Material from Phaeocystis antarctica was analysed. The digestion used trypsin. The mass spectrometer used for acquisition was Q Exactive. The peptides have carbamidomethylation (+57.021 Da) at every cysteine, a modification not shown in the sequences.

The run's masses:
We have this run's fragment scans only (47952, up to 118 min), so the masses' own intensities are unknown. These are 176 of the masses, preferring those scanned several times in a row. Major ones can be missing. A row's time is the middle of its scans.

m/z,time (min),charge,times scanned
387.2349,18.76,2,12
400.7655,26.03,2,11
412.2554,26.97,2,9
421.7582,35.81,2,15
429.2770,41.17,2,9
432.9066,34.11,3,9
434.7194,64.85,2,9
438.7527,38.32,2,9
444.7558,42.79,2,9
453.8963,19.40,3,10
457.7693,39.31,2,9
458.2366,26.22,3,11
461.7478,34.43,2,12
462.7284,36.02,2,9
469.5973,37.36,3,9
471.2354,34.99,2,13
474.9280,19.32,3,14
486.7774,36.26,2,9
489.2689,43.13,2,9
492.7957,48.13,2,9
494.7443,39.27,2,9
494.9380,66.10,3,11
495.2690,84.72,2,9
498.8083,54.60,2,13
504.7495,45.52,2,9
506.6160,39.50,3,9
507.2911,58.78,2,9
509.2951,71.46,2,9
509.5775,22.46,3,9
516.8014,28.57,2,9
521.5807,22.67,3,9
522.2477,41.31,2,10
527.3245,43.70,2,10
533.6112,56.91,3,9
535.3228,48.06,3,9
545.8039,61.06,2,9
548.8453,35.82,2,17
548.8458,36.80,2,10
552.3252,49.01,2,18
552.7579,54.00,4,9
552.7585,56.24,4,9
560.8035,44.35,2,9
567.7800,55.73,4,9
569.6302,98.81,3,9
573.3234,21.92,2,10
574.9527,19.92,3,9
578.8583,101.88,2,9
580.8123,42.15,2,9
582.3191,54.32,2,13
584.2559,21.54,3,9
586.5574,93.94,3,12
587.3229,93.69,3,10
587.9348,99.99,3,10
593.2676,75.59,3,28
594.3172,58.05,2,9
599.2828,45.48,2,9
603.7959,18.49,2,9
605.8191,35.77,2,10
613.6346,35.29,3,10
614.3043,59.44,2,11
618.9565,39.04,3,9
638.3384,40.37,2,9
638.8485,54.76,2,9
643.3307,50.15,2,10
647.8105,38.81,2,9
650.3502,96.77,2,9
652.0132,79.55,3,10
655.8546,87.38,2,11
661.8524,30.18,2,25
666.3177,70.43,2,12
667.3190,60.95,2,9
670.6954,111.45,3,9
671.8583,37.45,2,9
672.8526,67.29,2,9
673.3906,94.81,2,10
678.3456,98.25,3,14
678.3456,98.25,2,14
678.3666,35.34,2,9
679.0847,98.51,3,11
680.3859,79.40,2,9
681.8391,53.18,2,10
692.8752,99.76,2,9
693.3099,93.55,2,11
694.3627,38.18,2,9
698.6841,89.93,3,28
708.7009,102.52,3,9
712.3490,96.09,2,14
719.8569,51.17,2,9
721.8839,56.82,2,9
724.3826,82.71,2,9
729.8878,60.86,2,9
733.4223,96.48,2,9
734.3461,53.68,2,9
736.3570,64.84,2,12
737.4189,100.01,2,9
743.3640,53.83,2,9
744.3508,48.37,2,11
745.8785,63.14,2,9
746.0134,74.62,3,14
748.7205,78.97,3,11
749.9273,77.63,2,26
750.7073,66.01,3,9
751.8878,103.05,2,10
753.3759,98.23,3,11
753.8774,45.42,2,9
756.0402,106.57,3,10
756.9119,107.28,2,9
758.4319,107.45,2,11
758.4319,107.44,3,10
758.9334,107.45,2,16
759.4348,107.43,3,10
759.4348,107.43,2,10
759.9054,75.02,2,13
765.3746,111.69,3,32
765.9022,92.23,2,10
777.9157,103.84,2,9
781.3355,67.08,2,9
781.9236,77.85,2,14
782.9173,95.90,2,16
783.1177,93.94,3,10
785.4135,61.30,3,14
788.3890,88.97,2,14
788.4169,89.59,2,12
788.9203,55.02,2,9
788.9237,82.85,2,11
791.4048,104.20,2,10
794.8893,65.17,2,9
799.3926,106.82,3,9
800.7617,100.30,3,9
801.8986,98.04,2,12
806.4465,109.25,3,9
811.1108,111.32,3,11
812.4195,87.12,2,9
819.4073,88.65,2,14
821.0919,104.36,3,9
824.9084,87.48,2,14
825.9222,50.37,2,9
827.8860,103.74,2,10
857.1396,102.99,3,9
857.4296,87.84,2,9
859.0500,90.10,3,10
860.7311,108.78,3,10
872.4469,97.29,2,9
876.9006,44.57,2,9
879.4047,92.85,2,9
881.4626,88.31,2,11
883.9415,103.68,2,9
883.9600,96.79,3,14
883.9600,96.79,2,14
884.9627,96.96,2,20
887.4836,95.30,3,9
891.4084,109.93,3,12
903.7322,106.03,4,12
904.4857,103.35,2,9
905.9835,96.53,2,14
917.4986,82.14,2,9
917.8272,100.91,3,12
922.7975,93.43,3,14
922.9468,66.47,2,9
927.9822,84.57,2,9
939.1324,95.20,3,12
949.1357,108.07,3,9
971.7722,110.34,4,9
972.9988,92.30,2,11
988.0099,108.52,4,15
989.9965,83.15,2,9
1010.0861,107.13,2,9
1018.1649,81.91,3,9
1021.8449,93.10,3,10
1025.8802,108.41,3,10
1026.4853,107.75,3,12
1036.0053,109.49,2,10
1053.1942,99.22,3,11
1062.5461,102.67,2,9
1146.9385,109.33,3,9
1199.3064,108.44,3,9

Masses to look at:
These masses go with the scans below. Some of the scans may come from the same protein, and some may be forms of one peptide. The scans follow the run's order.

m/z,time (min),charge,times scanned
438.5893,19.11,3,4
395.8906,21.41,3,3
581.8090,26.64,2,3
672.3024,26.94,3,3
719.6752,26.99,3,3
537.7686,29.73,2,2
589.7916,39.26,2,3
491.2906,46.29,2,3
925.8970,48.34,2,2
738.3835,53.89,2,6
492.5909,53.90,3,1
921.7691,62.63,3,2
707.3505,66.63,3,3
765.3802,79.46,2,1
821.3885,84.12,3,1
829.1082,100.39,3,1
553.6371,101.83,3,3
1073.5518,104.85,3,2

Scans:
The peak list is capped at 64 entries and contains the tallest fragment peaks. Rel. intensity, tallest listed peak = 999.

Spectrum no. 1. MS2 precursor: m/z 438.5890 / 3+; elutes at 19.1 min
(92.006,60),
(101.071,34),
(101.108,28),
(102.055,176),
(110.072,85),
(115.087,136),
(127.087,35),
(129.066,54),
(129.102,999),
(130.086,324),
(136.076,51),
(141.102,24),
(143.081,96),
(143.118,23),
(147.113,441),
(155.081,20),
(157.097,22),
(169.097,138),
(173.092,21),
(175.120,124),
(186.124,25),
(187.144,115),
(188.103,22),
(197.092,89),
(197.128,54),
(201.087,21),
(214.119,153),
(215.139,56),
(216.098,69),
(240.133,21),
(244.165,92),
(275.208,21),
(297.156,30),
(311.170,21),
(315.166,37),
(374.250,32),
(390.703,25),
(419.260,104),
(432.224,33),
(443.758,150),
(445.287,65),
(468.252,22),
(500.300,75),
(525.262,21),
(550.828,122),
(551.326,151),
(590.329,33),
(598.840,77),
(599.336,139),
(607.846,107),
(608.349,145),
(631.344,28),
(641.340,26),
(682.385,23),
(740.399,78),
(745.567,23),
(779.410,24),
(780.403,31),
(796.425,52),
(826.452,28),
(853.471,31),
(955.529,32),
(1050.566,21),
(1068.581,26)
Candidate sequences: {"VNTLVRPDGSKK": "99%"}
Source protein: Large ribosomal subunit protein uL23 N-terminal domain-containing protein (PANT1444_LOCUS4976, A0A7S0E9A1)
Interpreted peaks: {"101.11": "imm. K", "129.10": "y1-H2O", "130.09": "y1-NH3", "147.11": "y1", "186.12": "a2", "197.09": "b2-NH3", "214.12": "b2", "275.21": "y2", "297.16": "b3-H2O", "315.17": "b3", "419.26": "y4", "443.76": "y8²⁺", "468.25": "b9-NH3²⁺", "500.30": "y9²⁺", "550.83": "y10²⁺", "551.33": "y10²⁺ isotope", "598.84": "y11-H2O²⁺", "599.34": "y11-NH3²⁺", "607.85": "y11²⁺", "608.35": "y11²⁺ isotope", "631.34": "y6"}

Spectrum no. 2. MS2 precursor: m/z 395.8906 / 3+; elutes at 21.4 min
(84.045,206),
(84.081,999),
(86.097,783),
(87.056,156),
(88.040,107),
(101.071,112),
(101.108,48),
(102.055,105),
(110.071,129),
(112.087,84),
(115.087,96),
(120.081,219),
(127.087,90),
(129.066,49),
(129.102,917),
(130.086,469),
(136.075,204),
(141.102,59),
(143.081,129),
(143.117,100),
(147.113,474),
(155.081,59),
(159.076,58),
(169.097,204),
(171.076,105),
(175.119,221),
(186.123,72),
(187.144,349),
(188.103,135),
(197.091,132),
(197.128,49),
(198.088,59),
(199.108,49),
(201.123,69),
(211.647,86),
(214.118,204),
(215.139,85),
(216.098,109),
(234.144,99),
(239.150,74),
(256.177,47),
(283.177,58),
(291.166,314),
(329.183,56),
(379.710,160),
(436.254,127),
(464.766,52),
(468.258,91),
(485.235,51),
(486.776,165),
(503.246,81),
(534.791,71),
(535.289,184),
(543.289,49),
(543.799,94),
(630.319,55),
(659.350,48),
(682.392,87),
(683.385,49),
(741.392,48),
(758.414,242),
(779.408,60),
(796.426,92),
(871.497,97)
Against scan 1, the neutral mass is about 128.10 Da lighter. Recurring here: that scan's b2 and y1. Moved by the same mass, divided by the ion's charge: scan 1's y4 to 291.17 (y3 here), y6 to 503.25 (y5 here), y8²⁺ to 379.71 (y7²⁺ here), y9²⁺ to 436.25 (y8²⁺ here), y10²⁺ to 486.78 (y9²⁺ here).
Candidate sequences: {"VNTLVRPDGSK": "99%"}
Source protein: Large ribosomal subunit protein uL23 N-terminal domain-containing protein (PANT1444_LOCUS4976, A0A7S0E9A1)
Interpreted peaks: {"84.08": "imm. K-NH3", "86.10": "imm. L/I", "87.06": "imm. N", "88.04": "imm. D", "101.11": "imm. K", "112.09": "imm. R-NH3", "129.10": "y1-H2O", "130.09": "y1-NH3", "147.11": "y1", "186.12": "a2", "197.09": "b2-NH3", "214.12": "b2", "234.14": "y2", "291.17": "y3", "329.18": "internal NTL", "379.71": "y7²⁺", "436.25": "y8²⁺", "468.26": "internal VRPD", "485.24": "y5-H2O", "486.78": "y9²⁺", "503.25": "y5", "534.79": "y10-H2O²⁺", "535.29": "y10-NH3²⁺", "543.80": "y10²⁺", "659.35": "y6", "741.39": "y7-NH3", "758.41": "y7", "871.50": "y8"}

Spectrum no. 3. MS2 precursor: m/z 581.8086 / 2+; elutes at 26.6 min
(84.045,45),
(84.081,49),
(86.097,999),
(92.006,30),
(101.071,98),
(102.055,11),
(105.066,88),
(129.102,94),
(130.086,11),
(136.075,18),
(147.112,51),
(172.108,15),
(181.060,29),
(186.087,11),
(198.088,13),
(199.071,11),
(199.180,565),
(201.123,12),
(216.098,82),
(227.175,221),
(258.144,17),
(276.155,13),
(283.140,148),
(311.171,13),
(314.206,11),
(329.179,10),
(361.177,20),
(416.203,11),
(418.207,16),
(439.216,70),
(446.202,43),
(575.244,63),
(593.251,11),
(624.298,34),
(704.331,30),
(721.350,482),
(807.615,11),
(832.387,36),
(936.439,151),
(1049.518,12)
Candidate sequences: {"ILSQPGQYEK": "99%"}
Source protein: glutamate-1-semialdehyde 2,1-aminomutase (PANT1444_LOCUS16460, A0A7S0F5C6)
Interpreted peaks: {"84.05": "imm. E-H2O", "84.08": "imm. K-NH3", "86.10": "imm. L/I", "101.07": "imm. Q", "102.06": "imm. E", "129.10": "y1-H2O", "130.09": "y1-NH3", "136.08": "imm. Y", "147.11": "y1", "186.09": "internal GQ", "198.09": "internal SQ-H2O", "199.18": "a2", "201.12": "internal LS", "216.10": "internal SQ", "227.18": "b2", "258.14": "y2-H2O", "276.16": "y2", "283.14": "internal QPG", "311.17": "internal LSQ-H2O", "314.21": "b3", "329.18": "internal LSQ", "361.18": "y6²⁺", "416.20": "y7-H2O²⁺", "439.22": "y3", "446.20": "internal PGQY", "575.24": "internal PGQYE", "624.30": "y5", "721.35": "y6", "832.39": "y7-NH3", "936.44": "y8", "1049.52": "y9"}

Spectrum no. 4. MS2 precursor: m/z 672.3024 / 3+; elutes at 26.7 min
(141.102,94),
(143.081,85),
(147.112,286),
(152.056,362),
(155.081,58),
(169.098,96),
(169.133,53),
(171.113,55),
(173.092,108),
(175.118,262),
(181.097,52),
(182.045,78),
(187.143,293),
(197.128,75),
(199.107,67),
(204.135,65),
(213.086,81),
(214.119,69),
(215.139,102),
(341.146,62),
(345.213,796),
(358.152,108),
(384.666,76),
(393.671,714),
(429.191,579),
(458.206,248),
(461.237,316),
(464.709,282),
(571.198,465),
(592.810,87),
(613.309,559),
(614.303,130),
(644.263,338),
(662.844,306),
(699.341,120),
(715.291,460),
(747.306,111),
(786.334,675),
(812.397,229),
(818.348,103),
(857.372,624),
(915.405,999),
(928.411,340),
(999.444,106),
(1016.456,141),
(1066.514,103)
Candidate sequences: {"DRDAADAAAAATPAGDDDPTK": "99%"}
Source protein: Uncharacterized protein (PANT1444_LOCUS9811, A0A7S0EKA1)
Interpreted peaks: {"141.10": "internal PA-CO", "143.08": "internal AA", "147.11": "y1", "155.08": "internal AT-H2O", "169.10": "internal PA", "171.11": "internal TP-CO", "173.09": "internal AT", "181.10": "internal TP-H2O", "199.11": "internal TP", "213.09": "internal DP", "214.12": "internal AAA", "341.15": "internal PAGD", "345.21": "y3", "358.15": "b7²⁺", "384.67": "b8-H2O²⁺", "393.67": "b8²⁺", "429.19": "b9²⁺", "464.71": "b10²⁺", "571.20": "internal PAGDDD", "644.26": "b6", "715.29": "b7", "747.31": "y7", "786.33": "b8", "818.35": "y8", "857.37": "b9", "915.41": "y9", "928.41": "b10", "999.44": "b11", "1016.46": "y10"}

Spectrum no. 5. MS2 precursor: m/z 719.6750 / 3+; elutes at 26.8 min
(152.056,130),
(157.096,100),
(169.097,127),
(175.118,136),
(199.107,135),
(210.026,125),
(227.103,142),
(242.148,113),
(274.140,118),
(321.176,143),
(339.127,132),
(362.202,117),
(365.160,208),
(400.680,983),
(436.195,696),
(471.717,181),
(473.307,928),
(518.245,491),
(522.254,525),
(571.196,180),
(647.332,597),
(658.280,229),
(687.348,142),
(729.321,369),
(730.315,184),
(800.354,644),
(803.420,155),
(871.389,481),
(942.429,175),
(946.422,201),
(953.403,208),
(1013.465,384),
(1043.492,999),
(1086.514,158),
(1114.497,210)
Candidate sequences: no reliable match

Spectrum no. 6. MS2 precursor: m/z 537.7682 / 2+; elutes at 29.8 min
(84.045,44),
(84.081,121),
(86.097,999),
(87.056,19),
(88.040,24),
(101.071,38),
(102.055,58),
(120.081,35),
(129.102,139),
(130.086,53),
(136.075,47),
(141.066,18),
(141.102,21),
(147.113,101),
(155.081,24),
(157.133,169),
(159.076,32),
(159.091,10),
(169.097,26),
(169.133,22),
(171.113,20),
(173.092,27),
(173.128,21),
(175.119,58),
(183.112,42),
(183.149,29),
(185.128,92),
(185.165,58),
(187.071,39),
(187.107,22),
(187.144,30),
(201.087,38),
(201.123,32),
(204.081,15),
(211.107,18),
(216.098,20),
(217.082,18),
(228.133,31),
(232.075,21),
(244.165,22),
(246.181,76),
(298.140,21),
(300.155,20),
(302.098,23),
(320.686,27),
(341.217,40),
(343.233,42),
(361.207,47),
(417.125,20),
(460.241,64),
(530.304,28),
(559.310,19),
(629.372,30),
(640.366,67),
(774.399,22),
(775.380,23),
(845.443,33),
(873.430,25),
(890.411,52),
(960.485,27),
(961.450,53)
Candidate sequences: {"IADDEGIDVK": "99%"}
Source protein: Mesencephalic astrocyte-derived neurotrophic factor homolog (PANT1444_LOCUS14308, A0A7S0EWZ5)
Interpreted peaks: {"84.05": "imm. E-H2O", "84.08": "imm. K-NH3", "86.10": "imm. L/I", "88.04": "imm. D", "102.06": "imm. E", "129.10": "y1-H2O", "130.09": "y1-NH3", "147.11": "y1", "157.13": "a2", "159.08": "internal AD-CO", "171.11": "internal GI", "185.13": "b2", "187.07": "internal AD", "246.18": "y2", "300.16": "b3", "302.10": "internal ADD", "361.21": "y3", "417.13": "internal DDEG", "775.38": "y7", "890.41": "y8", "961.45": "y9"}

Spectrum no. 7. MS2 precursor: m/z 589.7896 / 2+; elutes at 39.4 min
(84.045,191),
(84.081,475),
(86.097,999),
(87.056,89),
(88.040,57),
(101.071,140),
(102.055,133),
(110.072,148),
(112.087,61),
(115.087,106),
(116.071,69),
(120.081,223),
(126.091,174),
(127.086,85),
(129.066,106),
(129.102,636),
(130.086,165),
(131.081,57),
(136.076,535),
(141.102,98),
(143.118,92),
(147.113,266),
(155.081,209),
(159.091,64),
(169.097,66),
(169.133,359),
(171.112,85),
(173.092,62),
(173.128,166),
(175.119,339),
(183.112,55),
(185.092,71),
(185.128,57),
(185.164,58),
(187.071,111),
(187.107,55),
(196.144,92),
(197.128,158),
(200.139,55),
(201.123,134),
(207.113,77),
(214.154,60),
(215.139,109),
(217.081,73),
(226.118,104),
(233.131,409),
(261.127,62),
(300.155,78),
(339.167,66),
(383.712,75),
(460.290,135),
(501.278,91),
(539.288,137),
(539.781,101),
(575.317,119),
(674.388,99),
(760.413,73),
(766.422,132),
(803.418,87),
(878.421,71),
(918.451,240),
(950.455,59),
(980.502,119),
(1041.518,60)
Candidate sequences: {"M[Oxidation]IDEVDAITR": "99%"}
Source protein: Uncharacterized protein (PANT1444_LOCUS19240, A0A7S0I1B0)
Interpreted peaks: {"84.05": "imm. E-H2O", "86.10": "imm. L/I", "88.04": "imm. D", "102.06": "imm. E", "112.09": "imm. R-NH3", "175.12": "y1", "197.13": "b2-CH4SO", "233.13": "a2", "261.13": "b2", "300.16": "internal DAI", "460.29": "y4", "575.32": "y5", "674.39": "y6", "803.42": "y7", "918.45": "y8"}

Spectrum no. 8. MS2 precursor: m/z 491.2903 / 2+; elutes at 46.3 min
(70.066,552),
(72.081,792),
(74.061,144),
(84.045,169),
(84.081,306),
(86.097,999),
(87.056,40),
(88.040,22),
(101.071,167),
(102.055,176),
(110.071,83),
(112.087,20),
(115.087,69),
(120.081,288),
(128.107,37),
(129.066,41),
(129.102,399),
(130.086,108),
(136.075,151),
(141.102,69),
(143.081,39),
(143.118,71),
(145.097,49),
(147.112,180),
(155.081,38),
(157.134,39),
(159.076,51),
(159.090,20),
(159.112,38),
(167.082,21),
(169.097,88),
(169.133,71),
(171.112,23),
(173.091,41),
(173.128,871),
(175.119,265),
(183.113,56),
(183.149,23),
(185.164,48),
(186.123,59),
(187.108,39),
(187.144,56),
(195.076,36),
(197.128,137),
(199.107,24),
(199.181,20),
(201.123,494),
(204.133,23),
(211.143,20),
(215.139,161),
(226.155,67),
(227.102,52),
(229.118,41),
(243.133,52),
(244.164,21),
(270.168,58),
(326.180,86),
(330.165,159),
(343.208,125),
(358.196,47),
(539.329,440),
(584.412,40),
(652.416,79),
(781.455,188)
Candidate sequences: {"TVELPVPAR": "98%"}
Source protein: Uncharacterized protein (PANT1444_LOCUS8907, A0A7S0EI36)
Interpreted peaks: {"70.07": "imm. P", "72.08": "imm. V", "74.06": "a1", "84.05": "imm. E-H2O", "86.10": "imm. L/I", "102.06": "imm. E", "112.09": "imm. R-NH3", "141.10": "internal PA-CO", "169.10": "internal PA", "169.13": "internal PV-CO", "173.13": "a2", "175.12": "y1", "183.11": "b2-H2O", "183.15": "internal LP-CO", "197.13": "internal PV", "201.12": "b2", "211.14": "internal LP", "215.14": "internal EL-CO", "229.12": "internal VE", "243.13": "internal EL", "270.17": "y5²⁺", "326.18": "y3-NH3", "330.17": "b3", "343.21": "y3", "539.33": "y5", "652.42": "y6", "781.46": "y7"}

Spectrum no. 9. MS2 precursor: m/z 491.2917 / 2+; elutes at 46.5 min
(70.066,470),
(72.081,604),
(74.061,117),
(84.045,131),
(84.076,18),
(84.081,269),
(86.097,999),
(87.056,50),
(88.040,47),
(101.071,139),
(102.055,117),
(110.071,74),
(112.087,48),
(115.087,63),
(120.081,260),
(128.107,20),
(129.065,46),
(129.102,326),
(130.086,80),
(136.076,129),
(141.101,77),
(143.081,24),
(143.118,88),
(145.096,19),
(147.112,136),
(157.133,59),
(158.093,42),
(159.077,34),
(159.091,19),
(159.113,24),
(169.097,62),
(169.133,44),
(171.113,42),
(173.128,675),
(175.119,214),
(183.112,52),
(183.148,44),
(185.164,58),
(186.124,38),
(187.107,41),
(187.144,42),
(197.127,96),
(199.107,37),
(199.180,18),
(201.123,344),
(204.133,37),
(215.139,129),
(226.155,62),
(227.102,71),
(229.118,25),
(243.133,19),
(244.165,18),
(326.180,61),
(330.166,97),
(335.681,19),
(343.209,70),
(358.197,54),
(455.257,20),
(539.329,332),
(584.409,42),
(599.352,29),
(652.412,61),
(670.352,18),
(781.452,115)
Same precursor as scan 8 and at about the same time. Recurring here: that scan's b2, b3, y1, y3, y5, y6 and y7.
Candidate sequences: {"TVELPVPAR": "98%"}
Source protein: Uncharacterized protein (PANT1444_LOCUS8907, A0A7S0EI36)
Interpreted peaks: {"70.07": "imm. P", "72.08": "imm. V", "74.06": "a1", "84.05": "imm. E-H2O", "86.10": "imm. L/I", "102.06": "imm. E", "112.09": "imm. R-NH3", "141.10": "internal PA-CO", "158.09": "y1-NH3", "169.10": "internal PA", "169.13": "internal PV-CO", "173.13": "a2", "175.12": "y1", "183.11": "b2-H2O", "197.13": "internal PV", "201.12": "b2", "215.14": "internal EL-CO", "229.12": "internal VE", "243.13": "internal EL", "326.18": "y3-NH3", "330.17": "b3", "343.21": "y3", "539.33": "y5", "652.41": "y6", "781.45": "y7"}

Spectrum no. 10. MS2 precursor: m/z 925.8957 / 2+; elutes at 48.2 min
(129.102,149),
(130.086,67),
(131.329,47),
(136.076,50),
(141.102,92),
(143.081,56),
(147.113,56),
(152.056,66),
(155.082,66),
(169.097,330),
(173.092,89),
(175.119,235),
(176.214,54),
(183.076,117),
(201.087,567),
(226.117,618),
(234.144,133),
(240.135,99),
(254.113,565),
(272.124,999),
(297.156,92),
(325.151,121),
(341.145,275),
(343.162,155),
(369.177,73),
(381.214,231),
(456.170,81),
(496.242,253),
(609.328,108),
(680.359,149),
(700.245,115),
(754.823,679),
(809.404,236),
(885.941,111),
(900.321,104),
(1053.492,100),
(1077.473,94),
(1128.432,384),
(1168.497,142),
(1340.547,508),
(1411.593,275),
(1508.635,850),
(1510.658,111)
Candidate sequences: {"EAAAPAGDDEDEALDFSK": "99%"}
Source protein: Translation initiation factor IF2/IF5 domain-containing protein (PANT1444_LOCUS20296, A0A7S0I400)
Interpreted peaks: {"129.10": "y1-H2O", "130.09": "y1-NH3", "141.10": "internal AP-CO", "143.08": "internal AA", "147.11": "y1", "169.10": "internal AP", "173.09": "a2", "183.08": "b2-H2O", "201.09": "b2", "226.12": "internal PAG", "234.14": "y2", "240.14": "internal AAP", "254.11": "b3-H2O", "272.12": "b3", "297.16": "internal APAG", "325.15": "b4-H2O", "341.15": "internal PAGD", "343.16": "b4", "381.21": "y3", "456.17": "internal PAGDD", "496.24": "y4", "609.33": "y5", "680.36": "y6", "754.82": "y14²⁺", "809.40": "y7", "1168.50": "y10", "1340.55": "y12", "1411.59": "y13", "1508.64": "y14"}

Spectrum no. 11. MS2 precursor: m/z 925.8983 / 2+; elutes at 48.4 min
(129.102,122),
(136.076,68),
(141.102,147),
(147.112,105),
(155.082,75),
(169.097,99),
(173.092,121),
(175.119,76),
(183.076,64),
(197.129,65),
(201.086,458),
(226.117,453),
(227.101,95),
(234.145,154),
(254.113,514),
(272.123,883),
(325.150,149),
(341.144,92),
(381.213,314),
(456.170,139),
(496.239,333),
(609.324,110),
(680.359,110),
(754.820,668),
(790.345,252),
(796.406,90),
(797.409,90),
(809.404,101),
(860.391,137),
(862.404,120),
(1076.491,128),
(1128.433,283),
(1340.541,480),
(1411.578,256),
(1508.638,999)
The same precursor as scan 10 and at about the same time. Shared peaks include scan 10's y4, y5, y6, y7, y12, y13, y14 and y14²⁺.
Candidate sequences: {"EAAAPAGDDEDEALDFSK": "99%"}
Source protein: Translation initiation factor IF2/IF5 domain-containing protein (PANT1444_LOCUS20296, A0A7S0I400)
Interpreted peaks: {"129.10": "y1-H2O", "141.10": "internal AP-CO", "147.11": "y1", "169.10": "internal AP", "173.09": "a2", "183.08": "b2-H2O", "201.09": "b2", "226.12": "internal PAG", "234.15": "y2", "254.11": "b3-H2O", "272.12": "b3", "325.15": "b4-H2O", "341.14": "internal PAGD", "381.21": "y3", "456.17": "internal PAGDD", "496.24": "y4", "609.32": "y5", "680.36": "y6", "754.82": "y14²⁺", "790.35": "y15²⁺", "809.40": "y7", "1340.54": "y12", "1411.58": "y13", "1508.64": "y14"}

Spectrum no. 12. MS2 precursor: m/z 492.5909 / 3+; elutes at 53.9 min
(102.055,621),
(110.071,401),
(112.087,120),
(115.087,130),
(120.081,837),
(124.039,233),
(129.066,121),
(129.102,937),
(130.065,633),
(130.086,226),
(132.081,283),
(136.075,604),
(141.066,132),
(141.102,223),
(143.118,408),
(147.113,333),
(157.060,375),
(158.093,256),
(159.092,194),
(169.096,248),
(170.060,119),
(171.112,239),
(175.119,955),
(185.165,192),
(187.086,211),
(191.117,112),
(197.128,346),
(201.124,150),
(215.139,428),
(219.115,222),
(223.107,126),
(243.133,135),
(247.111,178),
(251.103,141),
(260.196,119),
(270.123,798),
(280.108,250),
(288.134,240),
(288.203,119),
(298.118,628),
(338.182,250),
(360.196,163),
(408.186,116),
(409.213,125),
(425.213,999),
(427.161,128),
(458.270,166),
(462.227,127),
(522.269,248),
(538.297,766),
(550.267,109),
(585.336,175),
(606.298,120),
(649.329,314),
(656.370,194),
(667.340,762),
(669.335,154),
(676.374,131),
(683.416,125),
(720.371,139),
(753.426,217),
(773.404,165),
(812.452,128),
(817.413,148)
Candidate sequences: {"M[Oxidation]VIEAVPAVEM[Oxidation]VR": "90%"}
Source protein: glutamate-1-semialdehyde 2,1-aminomutase (PANT1444_LOCUS16460, A0A7S0F5C6)
Interpreted peaks: {"102.06": "imm. E", "112.09": "imm. R-NH3", "158.09": "y1-NH3", "175.12": "y1", "219.12": "a2", "247.11": "b2", "360.20": "b3", "409.21": "y7²⁺", "550.27": "y4", "585.34": "y5-CH4SO", "649.33": "y5", "656.37": "y6-CH4SO", "720.37": "y6", "753.43": "y7-CH4SO", "817.41": "y7"}

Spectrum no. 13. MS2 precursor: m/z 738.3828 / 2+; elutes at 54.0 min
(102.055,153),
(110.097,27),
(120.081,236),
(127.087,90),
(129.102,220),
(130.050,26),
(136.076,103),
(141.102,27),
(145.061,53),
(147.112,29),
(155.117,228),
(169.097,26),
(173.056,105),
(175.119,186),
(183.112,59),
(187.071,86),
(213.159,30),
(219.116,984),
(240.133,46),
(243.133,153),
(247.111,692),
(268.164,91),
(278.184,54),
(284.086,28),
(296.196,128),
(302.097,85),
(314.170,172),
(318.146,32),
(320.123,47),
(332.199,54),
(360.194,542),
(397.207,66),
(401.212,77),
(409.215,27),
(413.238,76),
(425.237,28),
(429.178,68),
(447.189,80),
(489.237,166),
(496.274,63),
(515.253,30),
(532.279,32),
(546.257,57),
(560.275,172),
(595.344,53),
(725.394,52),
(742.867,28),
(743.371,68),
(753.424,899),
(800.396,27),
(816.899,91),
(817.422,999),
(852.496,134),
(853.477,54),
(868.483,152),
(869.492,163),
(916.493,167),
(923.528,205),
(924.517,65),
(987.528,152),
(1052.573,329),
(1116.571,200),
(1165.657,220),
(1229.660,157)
The same neutral mass as scan 12, at another charge and at about the same time. Shared peaks include scan 12's b2, b3, y1, y7 and y7²⁺.
Candidate sequences: {"M[Oxidation]VIEAVPAVEM[Oxidation]VR": "99%"}
Source protein: glutamate-1-semialdehyde 2,1-aminomutase (PANT1444_LOCUS16460, A0A7S0F5C6)
Interpreted peaks: {"102.06": "imm. E", "141.10": "internal PA-CO", "169.10": "internal PA", "175.12": "y1", "183.11": "b2-CH4SO", "213.16": "internal VI", "219.12": "a2", "243.13": "internal IE", "247.11": "b2", "268.16": "internal AVP", "296.20": "b3-CH4SO", "314.17": "internal IEA", "332.20": "a3", "360.19": "b3", "397.21": "internal EAVP", "409.22": "y7²⁺", "413.24": "internal VIEA", "425.24": "b4-CH4SO", "447.19": "internal AVEM[Oxidation]", "489.24": "b4", "496.27": "b5-CH4SO", "532.28": "a5", "560.28": "b5", "595.34": "b6-CH4SO", "753.42": "y7-CH4SO", "800.40": "y7-NH3", "817.42": "y7", "852.50": "y8-CH4SO", "916.49": "y8", "923.53": "y9-CH4SO", "987.53": "y9", "1052.57": "y10-CH4SO", "1116.57": "y10", "1165.66": "y11-CH4SO", "1229.66": "y11"}

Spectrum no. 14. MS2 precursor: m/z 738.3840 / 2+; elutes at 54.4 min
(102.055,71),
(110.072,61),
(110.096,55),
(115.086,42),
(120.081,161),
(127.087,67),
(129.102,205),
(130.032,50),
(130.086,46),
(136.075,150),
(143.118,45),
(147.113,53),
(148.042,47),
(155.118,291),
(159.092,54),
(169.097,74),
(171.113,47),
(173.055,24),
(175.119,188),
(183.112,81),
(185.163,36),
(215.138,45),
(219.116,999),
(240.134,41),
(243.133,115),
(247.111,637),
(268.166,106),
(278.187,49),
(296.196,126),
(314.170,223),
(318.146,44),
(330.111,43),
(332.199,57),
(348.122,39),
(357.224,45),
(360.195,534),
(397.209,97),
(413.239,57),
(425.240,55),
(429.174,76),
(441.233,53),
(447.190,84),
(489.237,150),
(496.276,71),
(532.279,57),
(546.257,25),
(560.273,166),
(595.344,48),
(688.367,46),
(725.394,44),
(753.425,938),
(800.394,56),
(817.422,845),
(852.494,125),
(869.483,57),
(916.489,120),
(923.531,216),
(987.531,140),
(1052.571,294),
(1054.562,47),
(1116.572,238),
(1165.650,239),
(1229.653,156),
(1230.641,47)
Same precursor as scan 13 and at about the same time. The peaks in common include that scan's b4, b5, y1, y7, y8, y9, y10 and y11.
Candidate sequences: {"M[Oxidation]VIEAVPAVEM[Oxidation]VR": "99%"}
Source protein: glutamate-1-semialdehyde 2,1-aminomutase (PANT1444_LOCUS16460, A0A7S0F5C6)
Interpreted peaks: {"102.06": "imm. E", "143.12": "internal AV-CO", "169.10": "internal PA", "171.11": "internal AV", "175.12": "y1", "183.11": "b2-CH4SO", "215.14": "internal IE-CO", "219.12": "a2", "243.13": "internal IE", "247.11": "b2", "268.17": "internal AVP", "296.20": "b3-CH4SO", "314.17": "internal IEA", "332.20": "a3", "357.22": "y3-CH4SO", "360.20": "b3", "397.21": "internal EAVP", "413.24": "internal VIEA", "425.24": "b4-CH4SO", "447.19": "internal AVEM[Oxidation]", "489.24": "b4", "496.28": "b5-CH4SO", "532.28": "a5", "560.27": "b5", "595.34": "b6-CH4SO", "753.43": "y7-CH4SO", "800.39": "y7-NH3", "817.42": "y7", "852.49": "y8-CH4SO", "916.49": "y8", "923.53": "y9-CH4SO", "987.53": "y9", "1052.57": "y10-CH4SO", "1116.57": "y10", "1165.65": "y11-CH4SO", "1229.65": "y11"}

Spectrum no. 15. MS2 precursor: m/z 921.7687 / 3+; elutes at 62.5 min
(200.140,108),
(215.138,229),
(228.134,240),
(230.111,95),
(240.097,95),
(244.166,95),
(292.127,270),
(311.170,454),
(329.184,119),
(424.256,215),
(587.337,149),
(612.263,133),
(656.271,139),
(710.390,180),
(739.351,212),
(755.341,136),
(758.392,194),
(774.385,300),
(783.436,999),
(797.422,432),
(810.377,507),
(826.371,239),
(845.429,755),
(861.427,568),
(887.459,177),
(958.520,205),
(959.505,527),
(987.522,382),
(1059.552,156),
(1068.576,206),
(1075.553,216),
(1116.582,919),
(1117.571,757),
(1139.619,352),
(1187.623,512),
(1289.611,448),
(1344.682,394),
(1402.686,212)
Candidate sequences: {"EIM[Oxidation]EHVAPAGSM[Oxidation]YQAGTLSGNPLAMR": "90%"}
Source protein: glutamate-1-semialdehyde 2,1-aminomutase (PANT1444_LOCUS16460, A0A7S0F5C6)
Interpreted peaks: {"215.14": "a2", "587.34": "y5", "656.27": "b5", "755.34": "b6", "758.39": "y7", "826.37": "b7", "845.43": "y8", "958.52": "y9", "1059.55": "y10", "1116.58": "y11", "1187.62": "y12"}

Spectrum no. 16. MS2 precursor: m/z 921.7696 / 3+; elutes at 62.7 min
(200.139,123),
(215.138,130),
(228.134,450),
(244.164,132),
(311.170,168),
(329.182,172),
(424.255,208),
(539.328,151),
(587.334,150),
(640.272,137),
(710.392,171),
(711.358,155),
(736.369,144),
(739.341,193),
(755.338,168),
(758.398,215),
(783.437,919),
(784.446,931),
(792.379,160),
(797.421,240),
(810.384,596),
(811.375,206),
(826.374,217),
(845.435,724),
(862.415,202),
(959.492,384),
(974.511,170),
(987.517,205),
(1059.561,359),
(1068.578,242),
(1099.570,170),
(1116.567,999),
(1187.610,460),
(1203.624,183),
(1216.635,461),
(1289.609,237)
The same precursor as scan 15 and at about the same time. Recurring here: that scan's b6, b7, y5, y7, y8, y10 and y12.
Candidate sequences: {"EIM[Oxidation]EHVAPAGSM[Oxidation]YQAGTLSGNPLAMR": "90%"}
Source protein: glutamate-1-semialdehyde 2,1-aminomutase (PANT1444_LOCUS16460, A0A7S0F5C6)
Interpreted peaks: {"215.14": "a2", "587.33": "y5", "755.34": "b6", "758.40": "y7", "826.37": "b7", "845.44": "y8", "1059.56": "y10", "1187.61": "y12"}

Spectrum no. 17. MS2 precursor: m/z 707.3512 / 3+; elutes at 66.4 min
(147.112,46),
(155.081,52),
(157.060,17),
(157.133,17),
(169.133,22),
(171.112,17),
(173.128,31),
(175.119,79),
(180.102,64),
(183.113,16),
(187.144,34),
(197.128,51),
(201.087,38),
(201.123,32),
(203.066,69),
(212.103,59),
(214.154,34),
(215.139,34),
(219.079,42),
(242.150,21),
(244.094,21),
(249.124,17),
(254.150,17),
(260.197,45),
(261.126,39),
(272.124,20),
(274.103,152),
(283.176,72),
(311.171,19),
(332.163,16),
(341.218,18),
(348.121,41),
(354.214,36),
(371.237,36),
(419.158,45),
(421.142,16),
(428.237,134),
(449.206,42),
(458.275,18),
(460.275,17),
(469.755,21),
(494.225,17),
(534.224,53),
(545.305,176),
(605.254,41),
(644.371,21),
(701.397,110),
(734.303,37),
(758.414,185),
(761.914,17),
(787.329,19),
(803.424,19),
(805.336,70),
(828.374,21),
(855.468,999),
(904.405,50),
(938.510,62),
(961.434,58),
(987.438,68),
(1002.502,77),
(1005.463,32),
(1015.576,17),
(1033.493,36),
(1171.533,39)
Candidate sequences: {"SDALM[Oxidation]AEAVTLM[Oxidation]PGGVSSPVR": "99%"}
Source protein: glutamate-1-semialdehyde 2,1-aminomutase (PANT1444_LOCUS16460, A0A7S0F5C6)
Interpreted peaks: {"155.08": "internal PG", "169.13": "internal PV-CO", "171.11": "internal AV", "173.13": "internal VT-CO", "175.12": "y1", "183.11": "internal VT-H2O", "187.14": "internal TL-CO", "197.13": "internal PV", "201.09": "internal AE", "201.12": "internal VT", "203.07": "b2", "212.10": "internal PGG", "215.14": "internal TL", "219.08": "internal M[Oxidation]A", "261.13": "internal LM[Oxidation]", "272.12": "internal AEA", "274.10": "b3", "311.17": "internal PGGV", "332.16": "internal ALM[Oxidation]", "348.12": "internal M[Oxidation]AE", "354.21": "y3-NH3", "371.24": "y3", "419.16": "internal M[Oxidation]AEA", "428.24": "y9²⁺", "458.28": "y4", "534.22": "b5", "545.31": "y5", "605.25": "b6", "644.37": "y6", "701.40": "y7", "734.30": "b7", "758.41": "y8", "787.33": "b8-H2O", "805.34": "b8", "855.47": "y9", "904.41": "b9", "938.51": "y10-CH4SO", "987.44": "b10-H2O", "1002.50": "y10", "1005.46": "b10"}

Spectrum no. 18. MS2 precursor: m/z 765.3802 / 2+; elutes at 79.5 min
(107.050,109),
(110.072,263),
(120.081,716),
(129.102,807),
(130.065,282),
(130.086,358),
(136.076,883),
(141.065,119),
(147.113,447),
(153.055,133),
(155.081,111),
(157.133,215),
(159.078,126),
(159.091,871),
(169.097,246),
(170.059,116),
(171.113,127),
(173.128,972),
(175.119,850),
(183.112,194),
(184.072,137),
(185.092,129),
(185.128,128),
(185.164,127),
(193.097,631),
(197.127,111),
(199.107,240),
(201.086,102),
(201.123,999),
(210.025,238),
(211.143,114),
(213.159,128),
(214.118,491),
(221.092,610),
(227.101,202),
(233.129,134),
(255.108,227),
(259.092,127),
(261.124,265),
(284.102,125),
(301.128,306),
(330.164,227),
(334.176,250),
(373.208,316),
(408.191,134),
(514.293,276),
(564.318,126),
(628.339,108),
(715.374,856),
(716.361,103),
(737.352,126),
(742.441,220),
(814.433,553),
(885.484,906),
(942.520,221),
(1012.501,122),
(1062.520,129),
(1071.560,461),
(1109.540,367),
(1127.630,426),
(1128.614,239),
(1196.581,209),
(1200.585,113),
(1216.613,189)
Candidate sequences: {"SLEEWAVSNPLER": "99%"}
Source protein: Uncharacterized protein (PANT1444_LOCUS8907, A0A7S0EI36)
Interpreted peaks: {"159.09": "imm. W", "173.13": "a2", "175.12": "y1", "183.11": "b2-H2O", "201.12": "b2", "330.16": "b3", "514.29": "y4", "628.34": "y5", "715.37": "y6", "814.43": "y7", "885.48": "y8", "1071.56": "y9", "1200.59": "y10"}

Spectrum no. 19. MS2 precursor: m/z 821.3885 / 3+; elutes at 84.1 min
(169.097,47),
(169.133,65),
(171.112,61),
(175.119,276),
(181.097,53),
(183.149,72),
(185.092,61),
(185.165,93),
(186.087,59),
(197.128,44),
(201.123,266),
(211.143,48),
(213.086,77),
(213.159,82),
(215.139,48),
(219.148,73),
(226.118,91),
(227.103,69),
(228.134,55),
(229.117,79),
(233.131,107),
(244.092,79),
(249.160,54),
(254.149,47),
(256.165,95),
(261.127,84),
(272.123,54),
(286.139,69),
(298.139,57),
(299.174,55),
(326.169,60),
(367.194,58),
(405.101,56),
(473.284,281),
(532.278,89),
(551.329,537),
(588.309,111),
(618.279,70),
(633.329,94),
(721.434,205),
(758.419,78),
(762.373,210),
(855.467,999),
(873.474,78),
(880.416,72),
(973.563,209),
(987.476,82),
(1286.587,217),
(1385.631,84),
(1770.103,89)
Candidate sequences: {"AAIGDPDSIFNEETM[Oxidation]PGLDANLR": "90%"}
Source protein: S1 motif domain-containing protein (PANT1444_LOCUS1895, A0A7S0DZL6)
Interpreted peaks: {"175.12": "y1", "256.17": "b3", "286.14": "internal IGD", "299.17": "internal ANL", "473.28": "y4", "588.31": "y5", "758.42": "y7", "855.47": "y8", "987.48": "b10"}

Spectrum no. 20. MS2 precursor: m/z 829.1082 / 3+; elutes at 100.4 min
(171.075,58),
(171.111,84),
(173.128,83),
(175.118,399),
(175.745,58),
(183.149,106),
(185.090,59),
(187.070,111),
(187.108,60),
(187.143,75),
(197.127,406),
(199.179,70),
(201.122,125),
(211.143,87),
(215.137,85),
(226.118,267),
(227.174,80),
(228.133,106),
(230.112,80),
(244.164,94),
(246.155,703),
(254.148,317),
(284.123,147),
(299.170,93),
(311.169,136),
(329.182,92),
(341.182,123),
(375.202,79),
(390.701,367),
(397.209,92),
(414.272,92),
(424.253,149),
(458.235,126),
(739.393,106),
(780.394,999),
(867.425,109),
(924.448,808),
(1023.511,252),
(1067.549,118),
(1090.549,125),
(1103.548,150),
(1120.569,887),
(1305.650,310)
Candidate sequences: {"GLGTLPDAISAALGQPVGSPPQPDAR": "90%"}
Source protein: Protoporphyrinogen oxidase (PANT1444_LOCUS7479, A0A7S0EFG3)
Interpreted peaks: {"171.11": "b2", "173.13": "internal IS-CO", "175.12": "y1", "183.15": "internal LP-CO", "185.09": "internal SP", "187.07": "internal DA", "187.14": "internal TL-CO", "197.13": "internal PV", "201.12": "internal IS", "211.14": "internal LP", "215.14": "internal TL", "226.12": "internal QP", "228.13": "b3", "230.11": "internal SAA", "246.16": "y2", "254.15": "internal PVG", "284.12": "internal PDA", "299.17": "internal LGQ", "311.17": "b4-H2O", "329.18": "b4", "341.18": "internal PVGS", "390.70": "y7²⁺", "397.21": "internal LPDA", "424.25": "b5-H2O", "458.24": "y4", "780.39": "y7", "867.43": "y8", "924.45": "y9", "1023.51": "y10", "1103.55": "y11-NH3", "1120.57": "y11", "1305.65": "y13"}

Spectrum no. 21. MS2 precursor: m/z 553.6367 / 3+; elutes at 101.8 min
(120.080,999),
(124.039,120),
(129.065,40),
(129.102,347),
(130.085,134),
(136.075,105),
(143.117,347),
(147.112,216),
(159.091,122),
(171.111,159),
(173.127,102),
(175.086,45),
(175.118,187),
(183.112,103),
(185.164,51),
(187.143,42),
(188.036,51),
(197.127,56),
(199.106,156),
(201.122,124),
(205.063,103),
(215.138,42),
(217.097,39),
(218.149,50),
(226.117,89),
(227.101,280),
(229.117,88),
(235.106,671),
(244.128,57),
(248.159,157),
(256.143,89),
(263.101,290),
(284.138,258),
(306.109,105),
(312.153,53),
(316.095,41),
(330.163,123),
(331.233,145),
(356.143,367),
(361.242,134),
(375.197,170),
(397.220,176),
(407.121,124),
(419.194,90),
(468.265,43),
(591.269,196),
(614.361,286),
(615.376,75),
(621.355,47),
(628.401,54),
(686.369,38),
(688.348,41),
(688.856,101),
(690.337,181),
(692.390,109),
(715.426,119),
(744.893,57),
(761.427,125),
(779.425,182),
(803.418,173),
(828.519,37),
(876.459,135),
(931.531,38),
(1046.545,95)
Candidate sequences: {"AVIDTIDKLVTDAER": "99%"}
Source protein: Mesencephalic astrocyte-derived neurotrophic factor homolog (PANT1444_LOCUS14308, A0A7S0EWZ5)
Interpreted peaks: {"143.12": "a2", "171.11": "b2", "175.12": "y1", "375.20": "y3", "591.27": "y5", "688.35": "y12²⁺", "690.34": "y6", "744.89": "y13²⁺", "803.42": "y7", "1046.55": "y9"}

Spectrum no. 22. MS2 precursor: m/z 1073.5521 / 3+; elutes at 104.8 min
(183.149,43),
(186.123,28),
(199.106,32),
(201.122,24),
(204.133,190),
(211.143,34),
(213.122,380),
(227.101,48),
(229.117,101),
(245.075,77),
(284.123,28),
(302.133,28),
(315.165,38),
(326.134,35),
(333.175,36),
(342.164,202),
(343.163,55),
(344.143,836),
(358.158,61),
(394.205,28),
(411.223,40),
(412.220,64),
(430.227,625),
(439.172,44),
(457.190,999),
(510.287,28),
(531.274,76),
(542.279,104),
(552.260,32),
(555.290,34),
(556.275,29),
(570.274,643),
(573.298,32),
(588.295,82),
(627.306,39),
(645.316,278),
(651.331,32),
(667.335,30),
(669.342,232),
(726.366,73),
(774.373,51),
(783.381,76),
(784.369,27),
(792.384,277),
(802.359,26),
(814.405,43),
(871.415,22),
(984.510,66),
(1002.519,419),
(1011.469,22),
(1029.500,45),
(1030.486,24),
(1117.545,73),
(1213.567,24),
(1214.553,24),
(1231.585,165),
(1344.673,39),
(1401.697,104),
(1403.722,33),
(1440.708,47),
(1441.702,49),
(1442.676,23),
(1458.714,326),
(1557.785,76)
Candidate sequences: {"DLPGFGSLNPRTEGVRTLGTLWSSSLFPGR picked at isotope +1": "30%"}
Source protein: Protoporphyrinogen oxidase (PANT1444_LOCUS7479, A0A7S0EFG3), if the peptide is right
Interpreted peaks: {"201.12": "a2", "229.12": "b2", "984.51": "b19²⁺", "1403.72": "y13-NH3", "1441.70": "b14"}

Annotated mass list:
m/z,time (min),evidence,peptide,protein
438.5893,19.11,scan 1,VNTLVRPDGSKK,Large ribosomal subunit protein uL23 N-terminal domain-containing protein (A0A7S0E9A1)
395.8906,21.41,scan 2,VNTLVRPDGSK,Large ribosomal subunit protein uL23 N-terminal domain-containing protein (A0A7S0E9A1)
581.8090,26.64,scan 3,ILSQPGQYEK,"glutamate-1-semialdehyde 2,1-aminomutase (A0A7S0F5C6)"
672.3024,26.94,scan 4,DRDAADAAAAATPAGDDDPTK,Uncharacterized protein (A0A7S0EKA1)
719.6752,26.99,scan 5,unlabelled,-
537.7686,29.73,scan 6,IADDEGIDVK,Mesencephalic astrocyte-derived neurotrophic factor homolog (A0A7S0EWZ5)
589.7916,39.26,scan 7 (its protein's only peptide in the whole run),M[Oxidation]IDEVDAITR,Uncharacterized protein (A0A7S0I1B0) (rests on one peptide)
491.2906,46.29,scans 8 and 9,TVELPVPAR,Uncharacterized protein (A0A7S0EI36)
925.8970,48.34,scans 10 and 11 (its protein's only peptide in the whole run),EAAAPAGDDEDEALDFSK,Translation initiation factor IF2/IF5 domain-containing protein (A0A7S0I400) (rests on one peptide)
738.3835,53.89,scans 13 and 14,M[Oxidation]VIEAVPAVEM[Oxidation]VR,"glutamate-1-semialdehyde 2,1-aminomutase (A0A7S0F5C6)"
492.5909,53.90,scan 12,M[Oxidation]VIEAVPAVEM[Oxidation]VR,"glutamate-1-semialdehyde 2,1-aminomutase (A0A7S0F5C6)"
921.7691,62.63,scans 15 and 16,EIM[Oxidation]EHVAPAGSM[Oxidation]YQAGTLSGNPLAMR,"glutamate-1-semialdehyde 2,1-aminomutase (A0A7S0F5C6)"
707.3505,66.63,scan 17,SDALM[Oxidation]AEAVTLM[Oxidation]PGGVSSPVR,"glutamate-1-semialdehyde 2,1-aminomutase (A0A7S0F5C6)"
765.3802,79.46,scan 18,SLEEWAVSNPLER,Uncharacterized protein (A0A7S0EI36)
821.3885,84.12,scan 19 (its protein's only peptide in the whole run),AAIGDPDSIFNEETM[Oxidation]PGLDANLR,S1 motif domain-containing protein (A0A7S0DZL6) (rests on one peptide)
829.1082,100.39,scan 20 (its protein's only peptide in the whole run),GLGTLPDAISAALGQPVGSPPQPDAR,Protoporphyrinogen oxidase (A0A7S0EFG3) (rests on one peptide)
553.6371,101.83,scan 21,AVIDTIDKLVTDAER,Mesencephalic astrocyte-derived neurotrophic factor homolog (A0A7S0EWZ5)
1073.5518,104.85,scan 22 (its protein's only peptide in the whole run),DLPGFGSLNPRTEGVRTLGTLWSSSLFPGR picked at isotope +1 (only a guess),"Protoporphyrinogen oxidase (A0A7S0EFG3), if the peptide is right (rests on one peptide)"

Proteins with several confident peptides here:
- Scans 1 and 2: 2 peptides of Large ribosomal subunit protein uL23 N-terminal domain-containing protein (PANT1444_LOCUS4976, A0A7S0E9A1). These scans cover residues 115-126 of its 147 residues.
- Scans 3, 12, 13, 14, 15, 16 and 17: 4 peptides of glutamate-1-semialdehyde 2,1-aminomutase (PANT1444_LOCUS16460, A0A7S0F5C6). These scans cover residues 51-71, 145-157, 328-353 and 361-370 of its 472 residues.
- Scans 6 and 21: 2 peptides of Mesencephalic astrocyte-derived neurotrophic factor homolog (PANT1444_LOCUS14308, A0A7S0EWZ5). These scans cover residues 38-52 and 148-157 of its 179 residues.
- Scans 8, 9 and 18: 2 peptides of Uncharacterized protein (PANT1444_LOCUS8907, A0A7S0EI36). These scans cover residues 12-20 and 182-194 of its 307 residues.